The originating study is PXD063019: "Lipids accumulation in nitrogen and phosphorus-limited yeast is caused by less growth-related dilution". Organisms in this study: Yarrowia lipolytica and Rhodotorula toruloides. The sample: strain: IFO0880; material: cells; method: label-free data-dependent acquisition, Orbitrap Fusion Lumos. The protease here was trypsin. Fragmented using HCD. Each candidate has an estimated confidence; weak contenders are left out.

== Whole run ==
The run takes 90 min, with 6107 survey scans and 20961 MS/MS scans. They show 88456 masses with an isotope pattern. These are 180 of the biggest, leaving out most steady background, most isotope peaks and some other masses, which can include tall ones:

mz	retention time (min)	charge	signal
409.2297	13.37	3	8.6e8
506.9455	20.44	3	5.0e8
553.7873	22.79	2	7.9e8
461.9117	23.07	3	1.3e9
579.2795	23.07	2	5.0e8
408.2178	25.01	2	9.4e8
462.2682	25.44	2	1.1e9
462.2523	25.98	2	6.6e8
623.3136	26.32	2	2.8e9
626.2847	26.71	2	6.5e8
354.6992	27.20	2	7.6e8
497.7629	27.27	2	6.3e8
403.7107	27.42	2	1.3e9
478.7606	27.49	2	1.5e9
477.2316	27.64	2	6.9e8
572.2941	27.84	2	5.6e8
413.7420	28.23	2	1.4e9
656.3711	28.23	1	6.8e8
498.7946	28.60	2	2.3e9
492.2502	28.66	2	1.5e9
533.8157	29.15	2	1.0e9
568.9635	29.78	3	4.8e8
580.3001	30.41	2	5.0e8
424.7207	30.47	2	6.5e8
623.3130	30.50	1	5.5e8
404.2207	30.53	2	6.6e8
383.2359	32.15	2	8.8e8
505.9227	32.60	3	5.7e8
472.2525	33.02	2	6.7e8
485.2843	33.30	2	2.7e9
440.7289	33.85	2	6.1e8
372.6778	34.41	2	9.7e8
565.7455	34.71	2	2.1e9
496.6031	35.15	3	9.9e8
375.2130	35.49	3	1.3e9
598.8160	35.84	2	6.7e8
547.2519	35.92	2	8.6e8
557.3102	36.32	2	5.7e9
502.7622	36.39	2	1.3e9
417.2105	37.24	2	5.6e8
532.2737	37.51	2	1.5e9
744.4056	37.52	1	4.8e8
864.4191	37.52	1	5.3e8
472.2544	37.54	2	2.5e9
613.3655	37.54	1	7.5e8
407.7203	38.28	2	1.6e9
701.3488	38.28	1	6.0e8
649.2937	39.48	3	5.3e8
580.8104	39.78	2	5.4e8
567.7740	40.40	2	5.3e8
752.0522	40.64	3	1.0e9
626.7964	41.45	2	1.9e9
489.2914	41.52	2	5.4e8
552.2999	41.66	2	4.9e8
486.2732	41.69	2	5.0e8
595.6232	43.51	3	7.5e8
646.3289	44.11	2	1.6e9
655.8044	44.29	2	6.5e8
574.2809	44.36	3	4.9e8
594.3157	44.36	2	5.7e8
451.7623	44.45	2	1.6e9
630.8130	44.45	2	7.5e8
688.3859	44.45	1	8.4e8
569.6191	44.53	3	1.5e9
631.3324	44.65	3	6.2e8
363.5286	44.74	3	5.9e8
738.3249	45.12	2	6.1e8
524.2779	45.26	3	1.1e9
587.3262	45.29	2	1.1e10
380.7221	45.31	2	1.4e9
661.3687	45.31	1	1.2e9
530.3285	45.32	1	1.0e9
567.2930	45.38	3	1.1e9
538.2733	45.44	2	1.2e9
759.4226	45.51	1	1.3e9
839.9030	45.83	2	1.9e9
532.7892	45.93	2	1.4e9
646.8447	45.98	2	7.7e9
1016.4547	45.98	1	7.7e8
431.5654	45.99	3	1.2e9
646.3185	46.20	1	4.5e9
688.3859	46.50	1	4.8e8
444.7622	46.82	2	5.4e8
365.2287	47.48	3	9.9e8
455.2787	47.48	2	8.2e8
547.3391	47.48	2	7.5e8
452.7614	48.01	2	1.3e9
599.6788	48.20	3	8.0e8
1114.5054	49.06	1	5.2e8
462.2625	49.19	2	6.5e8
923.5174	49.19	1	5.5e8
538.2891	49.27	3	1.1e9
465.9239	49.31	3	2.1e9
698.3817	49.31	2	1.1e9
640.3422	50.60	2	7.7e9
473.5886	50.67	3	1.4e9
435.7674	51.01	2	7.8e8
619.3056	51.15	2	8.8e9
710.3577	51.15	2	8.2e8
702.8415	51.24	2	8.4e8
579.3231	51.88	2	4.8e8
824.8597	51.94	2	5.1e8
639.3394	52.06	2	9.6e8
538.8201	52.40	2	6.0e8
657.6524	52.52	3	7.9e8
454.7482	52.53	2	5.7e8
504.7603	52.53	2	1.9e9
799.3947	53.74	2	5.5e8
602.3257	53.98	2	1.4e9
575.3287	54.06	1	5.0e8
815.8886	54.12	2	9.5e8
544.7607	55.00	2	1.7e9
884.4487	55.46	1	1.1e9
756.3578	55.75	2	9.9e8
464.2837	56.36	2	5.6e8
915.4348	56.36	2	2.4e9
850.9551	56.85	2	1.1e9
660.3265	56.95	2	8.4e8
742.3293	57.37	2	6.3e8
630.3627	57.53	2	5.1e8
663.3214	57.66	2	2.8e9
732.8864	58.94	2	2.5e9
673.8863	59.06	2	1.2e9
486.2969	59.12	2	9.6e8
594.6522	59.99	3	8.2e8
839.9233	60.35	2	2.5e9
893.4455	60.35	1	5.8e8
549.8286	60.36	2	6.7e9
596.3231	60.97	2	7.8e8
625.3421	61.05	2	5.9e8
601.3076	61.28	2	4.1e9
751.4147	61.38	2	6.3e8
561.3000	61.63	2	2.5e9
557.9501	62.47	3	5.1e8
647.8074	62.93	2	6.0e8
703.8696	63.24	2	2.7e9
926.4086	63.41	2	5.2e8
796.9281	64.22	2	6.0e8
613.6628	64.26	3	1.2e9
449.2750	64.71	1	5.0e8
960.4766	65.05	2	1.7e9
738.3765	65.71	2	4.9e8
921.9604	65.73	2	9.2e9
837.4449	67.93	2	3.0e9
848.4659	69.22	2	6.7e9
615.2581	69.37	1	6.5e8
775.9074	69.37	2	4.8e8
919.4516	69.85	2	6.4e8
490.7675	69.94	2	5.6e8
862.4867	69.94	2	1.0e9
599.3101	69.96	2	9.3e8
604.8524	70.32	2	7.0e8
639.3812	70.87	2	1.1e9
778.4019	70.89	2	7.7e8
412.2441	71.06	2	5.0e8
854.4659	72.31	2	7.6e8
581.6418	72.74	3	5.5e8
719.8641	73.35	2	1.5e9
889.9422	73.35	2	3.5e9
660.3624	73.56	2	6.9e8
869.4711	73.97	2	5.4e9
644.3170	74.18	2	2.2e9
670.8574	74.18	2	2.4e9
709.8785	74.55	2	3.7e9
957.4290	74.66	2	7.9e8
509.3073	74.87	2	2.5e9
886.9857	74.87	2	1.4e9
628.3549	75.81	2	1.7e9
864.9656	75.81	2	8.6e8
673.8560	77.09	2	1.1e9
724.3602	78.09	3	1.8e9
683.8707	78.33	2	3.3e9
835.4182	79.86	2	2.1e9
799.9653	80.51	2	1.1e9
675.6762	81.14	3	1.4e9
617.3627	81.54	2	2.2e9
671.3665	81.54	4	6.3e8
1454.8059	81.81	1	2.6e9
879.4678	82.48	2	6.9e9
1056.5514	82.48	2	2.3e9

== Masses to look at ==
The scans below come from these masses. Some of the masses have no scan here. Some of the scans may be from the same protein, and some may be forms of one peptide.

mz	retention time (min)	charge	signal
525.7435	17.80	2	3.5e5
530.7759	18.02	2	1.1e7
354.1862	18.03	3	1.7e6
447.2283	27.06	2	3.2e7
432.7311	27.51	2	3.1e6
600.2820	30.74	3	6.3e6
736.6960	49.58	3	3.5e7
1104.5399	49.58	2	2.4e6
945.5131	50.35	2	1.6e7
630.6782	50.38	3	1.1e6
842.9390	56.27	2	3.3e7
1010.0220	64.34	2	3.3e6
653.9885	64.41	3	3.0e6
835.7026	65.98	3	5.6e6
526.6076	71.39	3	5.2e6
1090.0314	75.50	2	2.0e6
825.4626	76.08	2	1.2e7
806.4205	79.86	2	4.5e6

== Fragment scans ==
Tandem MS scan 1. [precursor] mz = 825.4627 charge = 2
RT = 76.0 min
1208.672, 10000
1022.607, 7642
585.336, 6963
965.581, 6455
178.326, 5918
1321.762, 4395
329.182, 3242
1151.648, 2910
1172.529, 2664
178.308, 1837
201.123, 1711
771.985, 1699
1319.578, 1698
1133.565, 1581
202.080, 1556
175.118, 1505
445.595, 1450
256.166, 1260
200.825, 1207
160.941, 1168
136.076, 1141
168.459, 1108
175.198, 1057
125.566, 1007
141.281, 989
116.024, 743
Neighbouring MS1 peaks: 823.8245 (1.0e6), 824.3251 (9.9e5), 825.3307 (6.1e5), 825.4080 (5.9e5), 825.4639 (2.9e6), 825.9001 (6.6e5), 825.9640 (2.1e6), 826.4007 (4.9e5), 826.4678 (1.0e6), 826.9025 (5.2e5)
Match: SLQIGEGPALVPALER [very strong]
Source protein: Proteophosphoglycan ppg4 (FGENESH: predicted gene_10.278, A0A0K3CM84)
Annotated peaks: 175.118 (y1), 201.123 (b2), 329.182 (b3), 585.336 (y5), 965.581 (y9), 1022.607 (y10), 1151.648 (y11), 1208.672 (y12), 1321.762 (y13)

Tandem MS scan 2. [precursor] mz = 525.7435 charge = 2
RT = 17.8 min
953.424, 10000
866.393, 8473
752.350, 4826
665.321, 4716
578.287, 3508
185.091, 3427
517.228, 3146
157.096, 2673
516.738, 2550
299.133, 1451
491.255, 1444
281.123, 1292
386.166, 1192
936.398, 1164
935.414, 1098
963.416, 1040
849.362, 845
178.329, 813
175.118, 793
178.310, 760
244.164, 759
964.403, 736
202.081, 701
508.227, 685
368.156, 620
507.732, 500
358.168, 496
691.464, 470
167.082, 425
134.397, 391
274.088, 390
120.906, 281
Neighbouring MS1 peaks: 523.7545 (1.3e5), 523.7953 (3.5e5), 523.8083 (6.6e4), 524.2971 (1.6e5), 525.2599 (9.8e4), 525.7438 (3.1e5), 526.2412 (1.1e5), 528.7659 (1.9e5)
Match: PSNSSSSSAAR [very strong]
Source protein: Galactose mutarotase-like domain-containing protein (AAT19DRAFT_14480, A0A2T0A7Z5)
Annotated peaks: 157.096 (a2), 167.082 (b2-H2O), 175.118 (y1), 185.091 (b2), 202.081 (internal SN), 281.123 (b3-H2O), 299.133 (b3), 358.168 (a4), 368.156 (b4-H2O), 386.166 (b4), 491.255 (y5), 516.738 (parent-H2O++), 517.228 (parent-NH3++), 578.287 (y6), 665.321 (y7), 752.350 (y8), 849.362 (y9-NH3), 866.393 (y9), 935.414 (y10-H2O), 936.398 (y10-NH3), 953.424 (y10)

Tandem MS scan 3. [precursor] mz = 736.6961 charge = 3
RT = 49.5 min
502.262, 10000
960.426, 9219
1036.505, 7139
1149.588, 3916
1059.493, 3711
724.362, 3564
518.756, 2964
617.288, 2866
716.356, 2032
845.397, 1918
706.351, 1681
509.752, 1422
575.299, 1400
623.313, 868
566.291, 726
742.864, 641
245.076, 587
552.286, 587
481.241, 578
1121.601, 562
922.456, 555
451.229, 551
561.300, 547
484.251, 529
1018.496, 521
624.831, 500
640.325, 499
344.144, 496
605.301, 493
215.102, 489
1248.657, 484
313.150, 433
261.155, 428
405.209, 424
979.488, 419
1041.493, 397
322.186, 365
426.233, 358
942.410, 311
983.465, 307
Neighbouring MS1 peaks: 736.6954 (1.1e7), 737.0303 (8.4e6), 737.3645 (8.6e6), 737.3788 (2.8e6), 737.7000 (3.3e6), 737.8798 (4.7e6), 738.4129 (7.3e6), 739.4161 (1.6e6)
Match: ALHETATPTGGLVDEVDPGSGGK [very strong]
Source protein: BY PROTMAP: gi|342320789|gb|EGU12728.1| Proteophosphoglycan 5 [Rhodotorula glutinis ATCC 204091] (FGENESH: predicted gene_17.58, A0A0K3CP06)
Annotated peaks: 215.102 (internal VD), 245.076 (internal DE), 261.155 (y3), 313.150 (internal PTGG), 322.186 (b3), 344.144 (internal VDE), 405.209 (y5), 426.233 (internal PTGGL), 451.229 (b4), 481.241 (b10-H2O++), 484.251 (y6-H2O), 502.262 (y6), 509.752 (b11-H2O++), 518.756 (b11++), 566.291 (b12-H2O++), 575.299 (b12++), 605.301 (b6-H2O), 617.288 (y7), 623.313 (b6), 624.831 (b13++), 706.351 (b7-H2O), 716.356 (y8), 724.362 (b7), 742.864 (y16++), 845.397 (y9), 922.456 (b9), 942.410 (y10-H2O), 960.426 (y10), 979.488 (b10), 1018.496 (b11-H2O), 1036.505 (b11), 1041.493 (y11-H2O), 1059.493 (y11), 1121.601 (a12), 1149.588 (b12), 1248.657 (b13)

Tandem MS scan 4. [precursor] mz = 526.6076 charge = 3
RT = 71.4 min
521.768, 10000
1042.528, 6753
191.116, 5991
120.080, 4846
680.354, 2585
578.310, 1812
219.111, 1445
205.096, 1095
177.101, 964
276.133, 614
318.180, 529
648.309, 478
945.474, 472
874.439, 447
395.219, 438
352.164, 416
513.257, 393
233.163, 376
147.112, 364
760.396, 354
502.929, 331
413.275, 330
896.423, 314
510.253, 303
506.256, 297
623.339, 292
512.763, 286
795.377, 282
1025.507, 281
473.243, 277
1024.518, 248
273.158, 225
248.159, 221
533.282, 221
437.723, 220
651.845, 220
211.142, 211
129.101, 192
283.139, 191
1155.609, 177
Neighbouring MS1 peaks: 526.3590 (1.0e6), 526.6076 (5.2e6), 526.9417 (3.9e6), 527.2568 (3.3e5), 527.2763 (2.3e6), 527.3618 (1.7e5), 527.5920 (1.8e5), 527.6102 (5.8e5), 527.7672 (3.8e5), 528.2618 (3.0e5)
Match: AFGFIPANHLDFTK [very strong]
Source protein: BY PROTMAP: gi|647395559|emb|CDR37065.1| RHTO0S02e10374g1_1 [Rhodosporidium toruloides] (FGENESH: predicted gene_1.124, A0A0K3C600)
Annotated peaks: 120.080 (immonium F), 129.101 (y1-H2O), 147.112 (y1), 177.101 (internal FG-CO), 191.116 (a2), 205.096 (internal FG), 211.142 (internal IP), 219.111 (b2), 248.159 (y2), 276.133 (b3), 283.139 (internal PAN), 318.180 (internal GFI), 352.164 (internal FGF), 437.723 (y7++), 473.243 (y8++), 502.929 (y13+++), 510.253 (y4), 512.763 (y9-H2O++), 513.257 (y9-NH3++), 521.768 (y9++), 533.282 (internal PANHL), 578.310 (y10++), 623.339 (y5), 648.309 (internal PANHLD), 651.845 (y11++), 680.354 (y12++), 760.396 (y6), 874.439 (y7), 945.474 (y8), 1024.518 (y9-H2O), 1025.507 (y9-NH3), 1042.528 (y9), 1155.609 (y10)

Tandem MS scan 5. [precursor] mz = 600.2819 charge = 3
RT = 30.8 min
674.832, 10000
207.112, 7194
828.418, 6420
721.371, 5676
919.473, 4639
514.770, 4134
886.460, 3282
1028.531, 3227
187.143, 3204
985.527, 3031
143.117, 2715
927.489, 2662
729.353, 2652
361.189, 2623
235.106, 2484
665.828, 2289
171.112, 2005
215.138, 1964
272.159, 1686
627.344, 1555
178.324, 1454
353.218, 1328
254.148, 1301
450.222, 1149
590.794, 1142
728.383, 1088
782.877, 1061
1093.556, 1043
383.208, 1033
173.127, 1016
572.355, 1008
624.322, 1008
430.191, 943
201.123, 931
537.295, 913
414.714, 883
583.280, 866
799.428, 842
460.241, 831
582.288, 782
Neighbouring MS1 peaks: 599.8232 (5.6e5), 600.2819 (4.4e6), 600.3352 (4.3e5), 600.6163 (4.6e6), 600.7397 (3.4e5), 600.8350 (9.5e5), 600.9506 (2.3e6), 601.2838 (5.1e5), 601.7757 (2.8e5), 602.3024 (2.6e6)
Match: SFTDPGTSSPTPSGPHAR [strong]
Source protein: Proteophosphoglycan ppg4 (FGENESH: predicted gene_10.278, A0A0K3CM84)
Annotated peaks: 207.112 (a2), 235.106 (b2), 361.189 (y7++), 383.208 (y3), 430.191 (internal PGTSS), 460.241 (y9++), 537.295 (y5), 624.322 (y6), 665.828 (y14-H2O++), 674.832 (y14++), 721.371 (y7), 782.877 (y16++), 919.473 (y9), 1093.556 (y11)

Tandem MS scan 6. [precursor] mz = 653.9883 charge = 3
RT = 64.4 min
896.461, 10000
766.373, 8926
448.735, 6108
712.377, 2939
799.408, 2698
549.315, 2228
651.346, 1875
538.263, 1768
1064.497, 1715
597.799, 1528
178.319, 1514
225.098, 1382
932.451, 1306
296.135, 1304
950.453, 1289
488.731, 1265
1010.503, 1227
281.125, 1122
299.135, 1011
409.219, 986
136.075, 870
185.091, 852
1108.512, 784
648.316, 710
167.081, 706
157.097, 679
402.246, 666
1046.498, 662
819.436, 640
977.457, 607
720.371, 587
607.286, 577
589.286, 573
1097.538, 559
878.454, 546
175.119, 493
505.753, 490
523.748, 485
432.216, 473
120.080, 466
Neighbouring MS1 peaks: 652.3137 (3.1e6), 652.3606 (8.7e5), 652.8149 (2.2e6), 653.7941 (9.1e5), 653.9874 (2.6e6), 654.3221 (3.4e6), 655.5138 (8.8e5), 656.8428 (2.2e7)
Match: not identified

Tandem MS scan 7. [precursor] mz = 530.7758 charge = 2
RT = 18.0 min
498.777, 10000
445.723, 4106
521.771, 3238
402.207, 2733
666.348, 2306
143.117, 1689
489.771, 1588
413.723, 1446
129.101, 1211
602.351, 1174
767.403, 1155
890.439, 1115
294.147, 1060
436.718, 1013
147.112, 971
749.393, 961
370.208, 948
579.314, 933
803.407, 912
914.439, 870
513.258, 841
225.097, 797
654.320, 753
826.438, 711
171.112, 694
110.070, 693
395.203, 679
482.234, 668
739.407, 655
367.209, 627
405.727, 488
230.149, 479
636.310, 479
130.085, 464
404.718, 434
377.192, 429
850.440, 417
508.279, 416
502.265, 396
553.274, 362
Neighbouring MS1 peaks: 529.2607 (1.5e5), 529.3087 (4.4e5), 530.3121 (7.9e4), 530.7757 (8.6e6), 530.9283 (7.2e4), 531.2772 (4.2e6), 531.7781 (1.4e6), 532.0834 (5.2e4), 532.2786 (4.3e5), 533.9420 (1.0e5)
Match: GLSHSATLM[Oxidation]K [very strong]
Source protein: DUF1690 domain protein (Rt10032_c02g0967, A0A511K9C0)
Annotated peaks: 110.070 (immonium H), 129.101 (y1-H2O), 130.085 (y1-NH3), 143.117 (a2), 147.112 (y1), 171.112 (b2), 225.097 (internal SH), 230.149 (a3), 294.147 (y2), 367.209 (a4), 370.208 (y7-CH4SO++), 377.192 (b4-H2O), 395.203 (b4), 402.207 (y7++), 413.723 (y8-CH4SO++), 436.718 (y8-H2O++), 445.723 (y8++), 482.234 (b5), 498.777 (parent-CH4SO++), 502.265 (y9++), 508.279 (y4), 521.771 (parent-H2O++), 553.274 (b6), 579.314 (y5), 602.351 (y6-CH4SO), 636.310 (b7-H2O), 654.320 (b7), 666.348 (y6), 739.407 (a8), 749.393 (b8-H2O), 767.403 (b8), 803.407 (y7), 826.438 (y8-CH4SO), 850.440 (b9-CH4SO), 890.439 (y8), 914.439 (b9)

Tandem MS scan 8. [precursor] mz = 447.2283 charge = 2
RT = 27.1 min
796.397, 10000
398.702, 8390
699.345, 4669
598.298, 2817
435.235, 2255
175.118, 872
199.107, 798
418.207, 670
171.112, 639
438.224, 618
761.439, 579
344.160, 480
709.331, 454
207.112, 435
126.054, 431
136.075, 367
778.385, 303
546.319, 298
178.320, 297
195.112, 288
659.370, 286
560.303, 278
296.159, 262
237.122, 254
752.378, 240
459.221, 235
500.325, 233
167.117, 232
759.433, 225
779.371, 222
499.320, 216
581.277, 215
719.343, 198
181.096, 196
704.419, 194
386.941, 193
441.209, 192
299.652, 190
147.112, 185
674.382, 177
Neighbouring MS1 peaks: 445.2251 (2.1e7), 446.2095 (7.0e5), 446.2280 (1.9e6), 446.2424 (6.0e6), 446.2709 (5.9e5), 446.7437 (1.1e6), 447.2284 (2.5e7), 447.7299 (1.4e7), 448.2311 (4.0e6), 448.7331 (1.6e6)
Match: PPTYPYR [very strong]
Source protein: BY PROTMAP: gi|472582264|gb|EMS19960.1| SH3 domain protein [Rhodosporidium toruloides NP11] gi|647399630|emb|CDR44528.1| RHTO0S09e05622g1_1 [Rhodosporidium toruloides] (FGENESH: predicted gene_11.112, A0A0K3CMR4)
Annotated peaks: 136.075 (immonium Y), 167.117 (a2), 171.112 (internal PT-CO), 175.118 (y1), 181.096 (internal PT-H2O), 195.112 (b2), 199.107 (internal PT), 296.159 (b3), 299.652 (y4++), 398.702 (y6++), 418.207 (y3-NH3), 435.235 (y3), 438.224 (parent-H2O++), 441.209 (b4-H2O), 459.221 (b4), 581.277 (y4-NH3), 598.298 (y4), 699.345 (y5), 719.343 (b6), 778.385 (y6-H2O), 779.371 (y6-NH3), 796.397 (y6)

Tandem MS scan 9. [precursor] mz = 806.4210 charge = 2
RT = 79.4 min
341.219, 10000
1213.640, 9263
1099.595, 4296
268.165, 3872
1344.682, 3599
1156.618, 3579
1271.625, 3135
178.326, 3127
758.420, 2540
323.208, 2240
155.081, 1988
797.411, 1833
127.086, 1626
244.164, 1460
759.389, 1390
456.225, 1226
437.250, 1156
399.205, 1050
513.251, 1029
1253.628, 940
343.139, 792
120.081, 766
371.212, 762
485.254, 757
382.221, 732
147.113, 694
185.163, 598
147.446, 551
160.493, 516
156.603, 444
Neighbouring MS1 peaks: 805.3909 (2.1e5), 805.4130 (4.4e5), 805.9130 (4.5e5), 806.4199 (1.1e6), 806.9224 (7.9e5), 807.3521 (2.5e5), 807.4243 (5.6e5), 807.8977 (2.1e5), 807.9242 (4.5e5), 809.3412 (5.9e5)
Match: GPLMGGPMLGFGGVPPK [very strong]
Source protein: BY PROTMAP: gi|472582264|gb|EMS19960.1| SH3 domain protein [Rhodosporidium toruloides NP11] gi|647399630|emb|CDR44528.1| RHTO0S09e05622g1_1 [Rhodosporidium toruloides] (FGENESH: predicted gene_11.112, A0A0K3CMR4)
Annotated peaks: 120.081 (immonium F), 127.086 (a2), 147.113 (y1), 155.081 (b2), 244.164 (y2), 268.165 (b3), 323.208 (y3-H2O), 341.219 (y3), 371.212 (a4), 399.205 (b4), 456.225 (b5), 485.254 (a6), 513.251 (b6), 758.420 (y8), 797.411 (parent-H2O++), 1099.595 (y11), 1156.618 (y12), 1213.640 (y13), 1271.625 (b14), 1344.682 (y14)

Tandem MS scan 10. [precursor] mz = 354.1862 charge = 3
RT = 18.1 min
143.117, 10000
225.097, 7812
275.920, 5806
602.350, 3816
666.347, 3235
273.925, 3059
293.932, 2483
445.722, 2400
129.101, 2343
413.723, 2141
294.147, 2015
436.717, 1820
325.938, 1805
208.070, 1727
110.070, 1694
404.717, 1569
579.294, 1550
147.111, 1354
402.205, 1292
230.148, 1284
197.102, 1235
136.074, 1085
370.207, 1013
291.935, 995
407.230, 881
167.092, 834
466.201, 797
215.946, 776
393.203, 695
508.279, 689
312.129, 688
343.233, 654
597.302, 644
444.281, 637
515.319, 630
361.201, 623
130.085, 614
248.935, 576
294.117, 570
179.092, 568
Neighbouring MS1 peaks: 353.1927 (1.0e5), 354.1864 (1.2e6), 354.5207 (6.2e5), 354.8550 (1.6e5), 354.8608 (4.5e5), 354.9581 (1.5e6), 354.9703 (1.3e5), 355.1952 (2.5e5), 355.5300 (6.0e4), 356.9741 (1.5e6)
Same neutral mass as scan 7, in a different charge state and at about the same time. The peaks in common include scan 7's y1, y2, y4, y6, y7++ and y8++.
Match: GLSHSATLM[Oxidation]K [very strong]
Source protein: DUF1690 domain protein (Rt10032_c02g0967, A0A511K9C0)
Annotated peaks: 110.070 (immonium H), 129.101 (y1-H2O), 130.085 (y1-NH3), 143.117 (a2), 147.111 (y1), 230.148 (a3), 294.117 (internal SHS-H2O), 294.147 (y2), 312.129 (internal SHS), 343.233 (y3-CH4SO), 370.207 (y7-CH4SO++), 393.203 (y7-H2O++), 402.205 (y7++), 407.230 (y3), 413.723 (y8-CH4SO++), 436.717 (y8-H2O++), 444.281 (y4-CH4SO), 445.722 (y8++), 508.279 (y4), 515.319 (y5-CH4SO), 602.350 (y6-CH4SO), 666.347 (y6)

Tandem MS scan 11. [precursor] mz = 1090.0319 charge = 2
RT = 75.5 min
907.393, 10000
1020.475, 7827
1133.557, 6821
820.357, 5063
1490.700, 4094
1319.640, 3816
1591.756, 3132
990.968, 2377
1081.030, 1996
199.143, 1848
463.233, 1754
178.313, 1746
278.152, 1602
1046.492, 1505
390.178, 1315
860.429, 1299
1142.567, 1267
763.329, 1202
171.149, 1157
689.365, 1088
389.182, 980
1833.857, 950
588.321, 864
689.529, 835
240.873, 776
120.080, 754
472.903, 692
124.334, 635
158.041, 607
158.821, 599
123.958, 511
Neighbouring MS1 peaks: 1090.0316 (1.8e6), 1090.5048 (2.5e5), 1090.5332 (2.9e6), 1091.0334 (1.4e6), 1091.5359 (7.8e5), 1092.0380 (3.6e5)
Match: VVFGGQTGNWLLSGGQDGQMK [very strong]
Source protein: BY PROTMAP: gi|647401147|emb|CDR47180.1| RHTO0S14e00320g1_1 [Rhodosporidium toruloides] (FGENESH: predicted gene_2.511, A0A0K3CE69)
Annotated peaks: 120.080 (immonium F), 171.149 (a2), 199.143 (b2), 278.152 (y2), 389.182 (y3-NH3), 390.178 (internal FGGQ), 463.233 (y4), 588.321 (b6), 689.365 (b7), 763.329 (y7), 820.357 (y8), 860.429 (b9), 907.393 (y9), 990.968 (y19++), 1020.475 (y10), 1046.492 (b10), 1081.030 (parent-H2O++), 1133.557 (y11), 1142.567 (b11-NH3), 1319.640 (y12), 1490.700 (y14), 1591.756 (y15), 1833.857 (y18)

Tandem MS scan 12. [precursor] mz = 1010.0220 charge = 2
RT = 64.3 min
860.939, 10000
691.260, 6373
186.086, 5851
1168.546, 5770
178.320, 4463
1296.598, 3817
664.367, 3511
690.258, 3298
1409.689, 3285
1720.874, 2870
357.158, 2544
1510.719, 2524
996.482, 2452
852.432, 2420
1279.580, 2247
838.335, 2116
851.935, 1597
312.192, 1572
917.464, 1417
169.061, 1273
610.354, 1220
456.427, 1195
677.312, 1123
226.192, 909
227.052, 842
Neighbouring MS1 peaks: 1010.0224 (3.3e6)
Match: GQIPLTIQGDGSSTPYGSLK [strong]
Source protein: BY PROTMAP: gi|647395559|emb|CDR37065.1| RHTO0S02e10374g1_1 [Rhodosporidium toruloides] (FGENESH: predicted gene_1.124, A0A0K3C600)
Annotated peaks: 169.061 (b2-NH3), 186.086 (b2), 312.192 (internal PLT), 610.354 (b6), 664.367 (y6), 851.935 (y17-H2O++), 852.432 (y8), 860.939 (y17++), 996.482 (y10), 1168.546 (y12), 1279.580 (y13-NH3), 1296.598 (y13), 1409.689 (y14), 1510.719 (y15), 1720.874 (y17)

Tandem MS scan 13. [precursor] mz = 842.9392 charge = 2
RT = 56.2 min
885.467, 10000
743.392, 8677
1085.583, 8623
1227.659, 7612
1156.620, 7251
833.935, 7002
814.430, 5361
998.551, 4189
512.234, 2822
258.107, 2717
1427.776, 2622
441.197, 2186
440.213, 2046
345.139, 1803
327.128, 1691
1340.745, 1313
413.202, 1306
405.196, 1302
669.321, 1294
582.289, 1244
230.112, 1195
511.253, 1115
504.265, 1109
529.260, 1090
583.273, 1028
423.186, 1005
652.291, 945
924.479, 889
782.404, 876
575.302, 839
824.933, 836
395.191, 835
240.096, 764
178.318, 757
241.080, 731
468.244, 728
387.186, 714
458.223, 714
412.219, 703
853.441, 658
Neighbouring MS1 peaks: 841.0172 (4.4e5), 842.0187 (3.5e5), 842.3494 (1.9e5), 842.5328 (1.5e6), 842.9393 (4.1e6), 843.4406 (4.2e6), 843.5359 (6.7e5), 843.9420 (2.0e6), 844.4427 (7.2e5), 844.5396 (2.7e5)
Match: QESIAASIAAPAAVEEK [very strong]
Source protein: BY PROTMAP: gi|472582264|gb|EMS19960.1| SH3 domain protein [Rhodosporidium toruloides NP11] gi|647399630|emb|CDR44528.1| RHTO0S09e05622g1_1 [Rhodosporidium toruloides] (FGENESH: predicted gene_11.112, A0A0K3CMR4)
Annotated peaks: 230.112 (a2), 240.096 (b2-H2O), 241.080 (b2-NH3), 258.107 (b2), 327.128 (b3-H2O), 345.139 (b3), 387.186 (y3-H2O), 405.196 (y3), 440.213 (b4-H2O), 441.197 (b4-NH3), 458.223 (b4), 468.244 (internal PAAVE), 504.265 (y4), 511.253 (b5-H2O), 512.234 (b5-NH3), 529.260 (b5), 575.302 (y5), 582.289 (b6-H2O), 583.273 (b6-NH3), 669.321 (b7-H2O), 743.392 (y7), 782.404 (b8-H2O), 814.430 (y8), 833.935 (parent-H2O++), 853.441 (b9-H2O), 885.467 (y9), 924.479 (b10-H2O), 998.551 (y10), 1085.583 (y11), 1156.620 (y12), 1227.659 (y13), 1340.745 (y14), 1427.776 (y15)

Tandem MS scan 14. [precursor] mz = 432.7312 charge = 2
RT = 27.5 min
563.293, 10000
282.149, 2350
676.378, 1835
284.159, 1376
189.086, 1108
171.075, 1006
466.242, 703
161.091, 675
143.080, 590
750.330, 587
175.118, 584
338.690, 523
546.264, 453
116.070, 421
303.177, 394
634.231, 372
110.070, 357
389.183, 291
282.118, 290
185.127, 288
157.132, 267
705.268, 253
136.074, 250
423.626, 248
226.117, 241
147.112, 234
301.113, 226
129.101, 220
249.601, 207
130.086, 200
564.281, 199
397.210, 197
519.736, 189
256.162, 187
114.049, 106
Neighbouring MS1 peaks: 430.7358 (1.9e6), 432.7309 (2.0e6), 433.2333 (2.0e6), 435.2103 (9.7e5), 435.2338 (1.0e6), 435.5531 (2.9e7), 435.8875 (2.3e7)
Match: STLPYQR [very strong]
Source protein: BY PROTMAP: gi|472581658|gb|EMS19381.1| RAM signaling pathway, SOG2 [Rhodosporidium toruloides NP11] gi|647398379|emb|CDR42238.1| RHTO0S06e11342g1_1 [Rhodosporidium toruloides] (FGENESH: predicted gene_3.635, A0A0K3CBS9)
Annotated peaks: 136.074 (immonium Y), 161.091 (a2), 171.075 (b2-H2O), 175.118 (y1), 189.086 (b2), 282.149 (y4++), 284.159 (b3-H2O), 303.177 (y2), 338.690 (y5++), 389.183 (internal PYQ), 466.242 (y3), 546.264 (y4-NH3), 563.293 (y4), 676.378 (y5)

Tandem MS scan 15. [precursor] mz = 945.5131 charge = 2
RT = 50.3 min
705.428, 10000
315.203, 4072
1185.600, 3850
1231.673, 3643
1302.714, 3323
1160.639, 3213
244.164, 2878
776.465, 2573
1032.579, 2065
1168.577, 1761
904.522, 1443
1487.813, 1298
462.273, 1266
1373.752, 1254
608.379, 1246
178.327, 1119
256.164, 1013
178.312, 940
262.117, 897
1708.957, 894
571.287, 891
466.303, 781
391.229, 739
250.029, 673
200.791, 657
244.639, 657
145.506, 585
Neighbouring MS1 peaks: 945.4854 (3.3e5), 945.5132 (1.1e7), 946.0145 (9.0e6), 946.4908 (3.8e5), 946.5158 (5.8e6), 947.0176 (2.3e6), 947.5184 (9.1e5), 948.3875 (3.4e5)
Match: IAAFNAAAQQQAPPPVAPK [very strong]
Source protein: BY PROTMAP: gi|472582264|gb|EMS19960.1| SH3 domain protein [Rhodosporidium toruloides NP11] gi|647399630|emb|CDR44528.1| RHTO0S09e05622g1_1 [Rhodosporidium toruloides] (FGENESH: predicted gene_11.112, A0A0K3CMR4)
Annotated peaks: 244.164 (y2), 256.164 (b3), 262.117 (internal FN), 315.203 (y3), 462.273 (internal PPPVA), 571.287 (b6-NH3), 608.379 (y6), 705.428 (y7), 776.465 (y8), 904.522 (y9), 1032.579 (y10), 1160.639 (y11), 1168.577 (b12-NH3), 1185.600 (b12), 1231.673 (y12), 1302.714 (y13), 1373.752 (y14)

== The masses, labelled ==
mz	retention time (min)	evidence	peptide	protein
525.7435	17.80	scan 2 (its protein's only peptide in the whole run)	PSNSSSSSAAR	Galactose mutarotase-like domain-containing protein (A0A2T0A7Z5) (rests on one peptide)
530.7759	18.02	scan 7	GLSHSATLM[Oxidation]K	DUF1690 domain protein (A0A511K9C0)
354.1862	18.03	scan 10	GLSHSATLM[Oxidation]K	DUF1690 domain protein (A0A511K9C0)
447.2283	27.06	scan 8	PPTYPYR	BY PROTMAP: gi|472582264|gb|EMS19960.1| SH3 domain protein [Rhodosporidium toruloides NP11] gi|647399630|emb|CDR44528.1| RHTO0S09e05622g1_1 [Rhodosporidium toruloides] (A0A0K3CMR4)
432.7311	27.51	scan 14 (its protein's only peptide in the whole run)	STLPYQR	BY PROTMAP: gi|472581658|gb|EMS19381.1| RAM signaling pathway, SOG2 [Rhodosporidium toruloides NP11] gi|647398379|emb|CDR42238.1| RHTO0S06e11342g1_1 [Rhodosporidium toruloides] (A0A0K3CBS9) (rests on one peptide)
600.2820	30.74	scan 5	SFTDPGTSSPTPSGPHAR	Proteophosphoglycan ppg4 (A0A0K3CM84)
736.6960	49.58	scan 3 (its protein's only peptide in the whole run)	ALHETATPTGGLVDEVDPGSGGK	BY PROTMAP: gi|342320789|gb|EGU12728.1| Proteophosphoglycan 5 [Rhodotorula glutinis ATCC 204091] (A0A0K3CP06) (rests on one peptide)
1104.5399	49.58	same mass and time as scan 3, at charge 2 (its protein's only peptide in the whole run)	ALHETATPTGGLVDEVDPGSGGK	BY PROTMAP: gi|342320789|gb|EGU12728.1| Proteophosphoglycan 5 [Rhodotorula glutinis ATCC 204091] (A0A0K3CP06) (rests on one peptide)
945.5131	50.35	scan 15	IAAFNAAAQQQAPPPVAPK	BY PROTMAP: gi|472582264|gb|EMS19960.1| SH3 domain protein [Rhodosporidium toruloides NP11] gi|647399630|emb|CDR44528.1| RHTO0S09e05622g1_1 [Rhodosporidium toruloides] (A0A0K3CMR4)
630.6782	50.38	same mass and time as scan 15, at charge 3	IAAFNAAAQQQAPPPVAPK	BY PROTMAP: gi|472582264|gb|EMS19960.1| SH3 domain protein [Rhodosporidium toruloides NP11] gi|647399630|emb|CDR44528.1| RHTO0S09e05622g1_1 [Rhodosporidium toruloides] (A0A0K3CMR4)
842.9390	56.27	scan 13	QESIAASIAAPAAVEEK	BY PROTMAP: gi|472582264|gb|EMS19960.1| SH3 domain protein [Rhodosporidium toruloides NP11] gi|647399630|emb|CDR44528.1| RHTO0S09e05622g1_1 [Rhodosporidium toruloides] (A0A0K3CMR4)
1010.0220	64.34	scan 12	GQIPLTIQGDGSSTPYGSLK	BY PROTMAP: gi|647395559|emb|CDR37065.1| RHTO0S02e10374g1_1 [Rhodosporidium toruloides] (A0A0K3C600)
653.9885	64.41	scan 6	no label	-
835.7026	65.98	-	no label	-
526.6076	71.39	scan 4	AFGFIPANHLDFTK	BY PROTMAP: gi|647395559|emb|CDR37065.1| RHTO0S02e10374g1_1 [Rhodosporidium toruloides] (A0A0K3C600)
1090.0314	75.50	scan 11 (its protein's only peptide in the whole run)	VVFGGQTGNWLLSGGQDGQMK	BY PROTMAP: gi|647401147|emb|CDR47180.1| RHTO0S14e00320g1_1 [Rhodosporidium toruloides] (A0A0K3CE69) (rests on one peptide)
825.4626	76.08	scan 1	SLQIGEGPALVPALER	Proteophosphoglycan ppg4 (A0A0K3CM84)
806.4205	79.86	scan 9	GPLMGGPMLGFGGVPPK	BY PROTMAP: gi|472582264|gb|EMS19960.1| SH3 domain protein [Rhodosporidium toruloides NP11] gi|647399630|emb|CDR44528.1| RHTO0S09e05622g1_1 [Rhodosporidium toruloides] (A0A0K3CMR4)

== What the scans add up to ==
- Scans 1 and 5: 2 peptides of Proteophosphoglycan ppg4 (FGENESH: predicted gene_10.278, A0A0K3CM84). These scans cover residues 372-387 and 434-451 of its 612 residues.
- Scans 4 and 12: 2 peptides of BY PROTMAP: gi|647395559|emb|CDR37065.1| RHTO0S02e10374g1_1 [Rhodosporidium toruloides] (FGENESH: predicted gene_1.124, A0A0K3C600). These scans cover residues 271-284 and 3018-3037 of its 3462 residues.
- Scans 8, 9, 13 and 15: 4 peptides of BY PROTMAP: gi|472582264|gb|EMS19960.1| SH3 domain protein [Rhodosporidium toruloides NP11] gi|647399630|emb|CDR44528.1| RHTO0S09e05622g1_1 [Rhodosporidium toruloides] (FGENESH: predicted gene_11.112, A0A0K3CMR4). These scans cover residues 2-8, 181-199, 395-411 and 871-887 of its 1345 residues.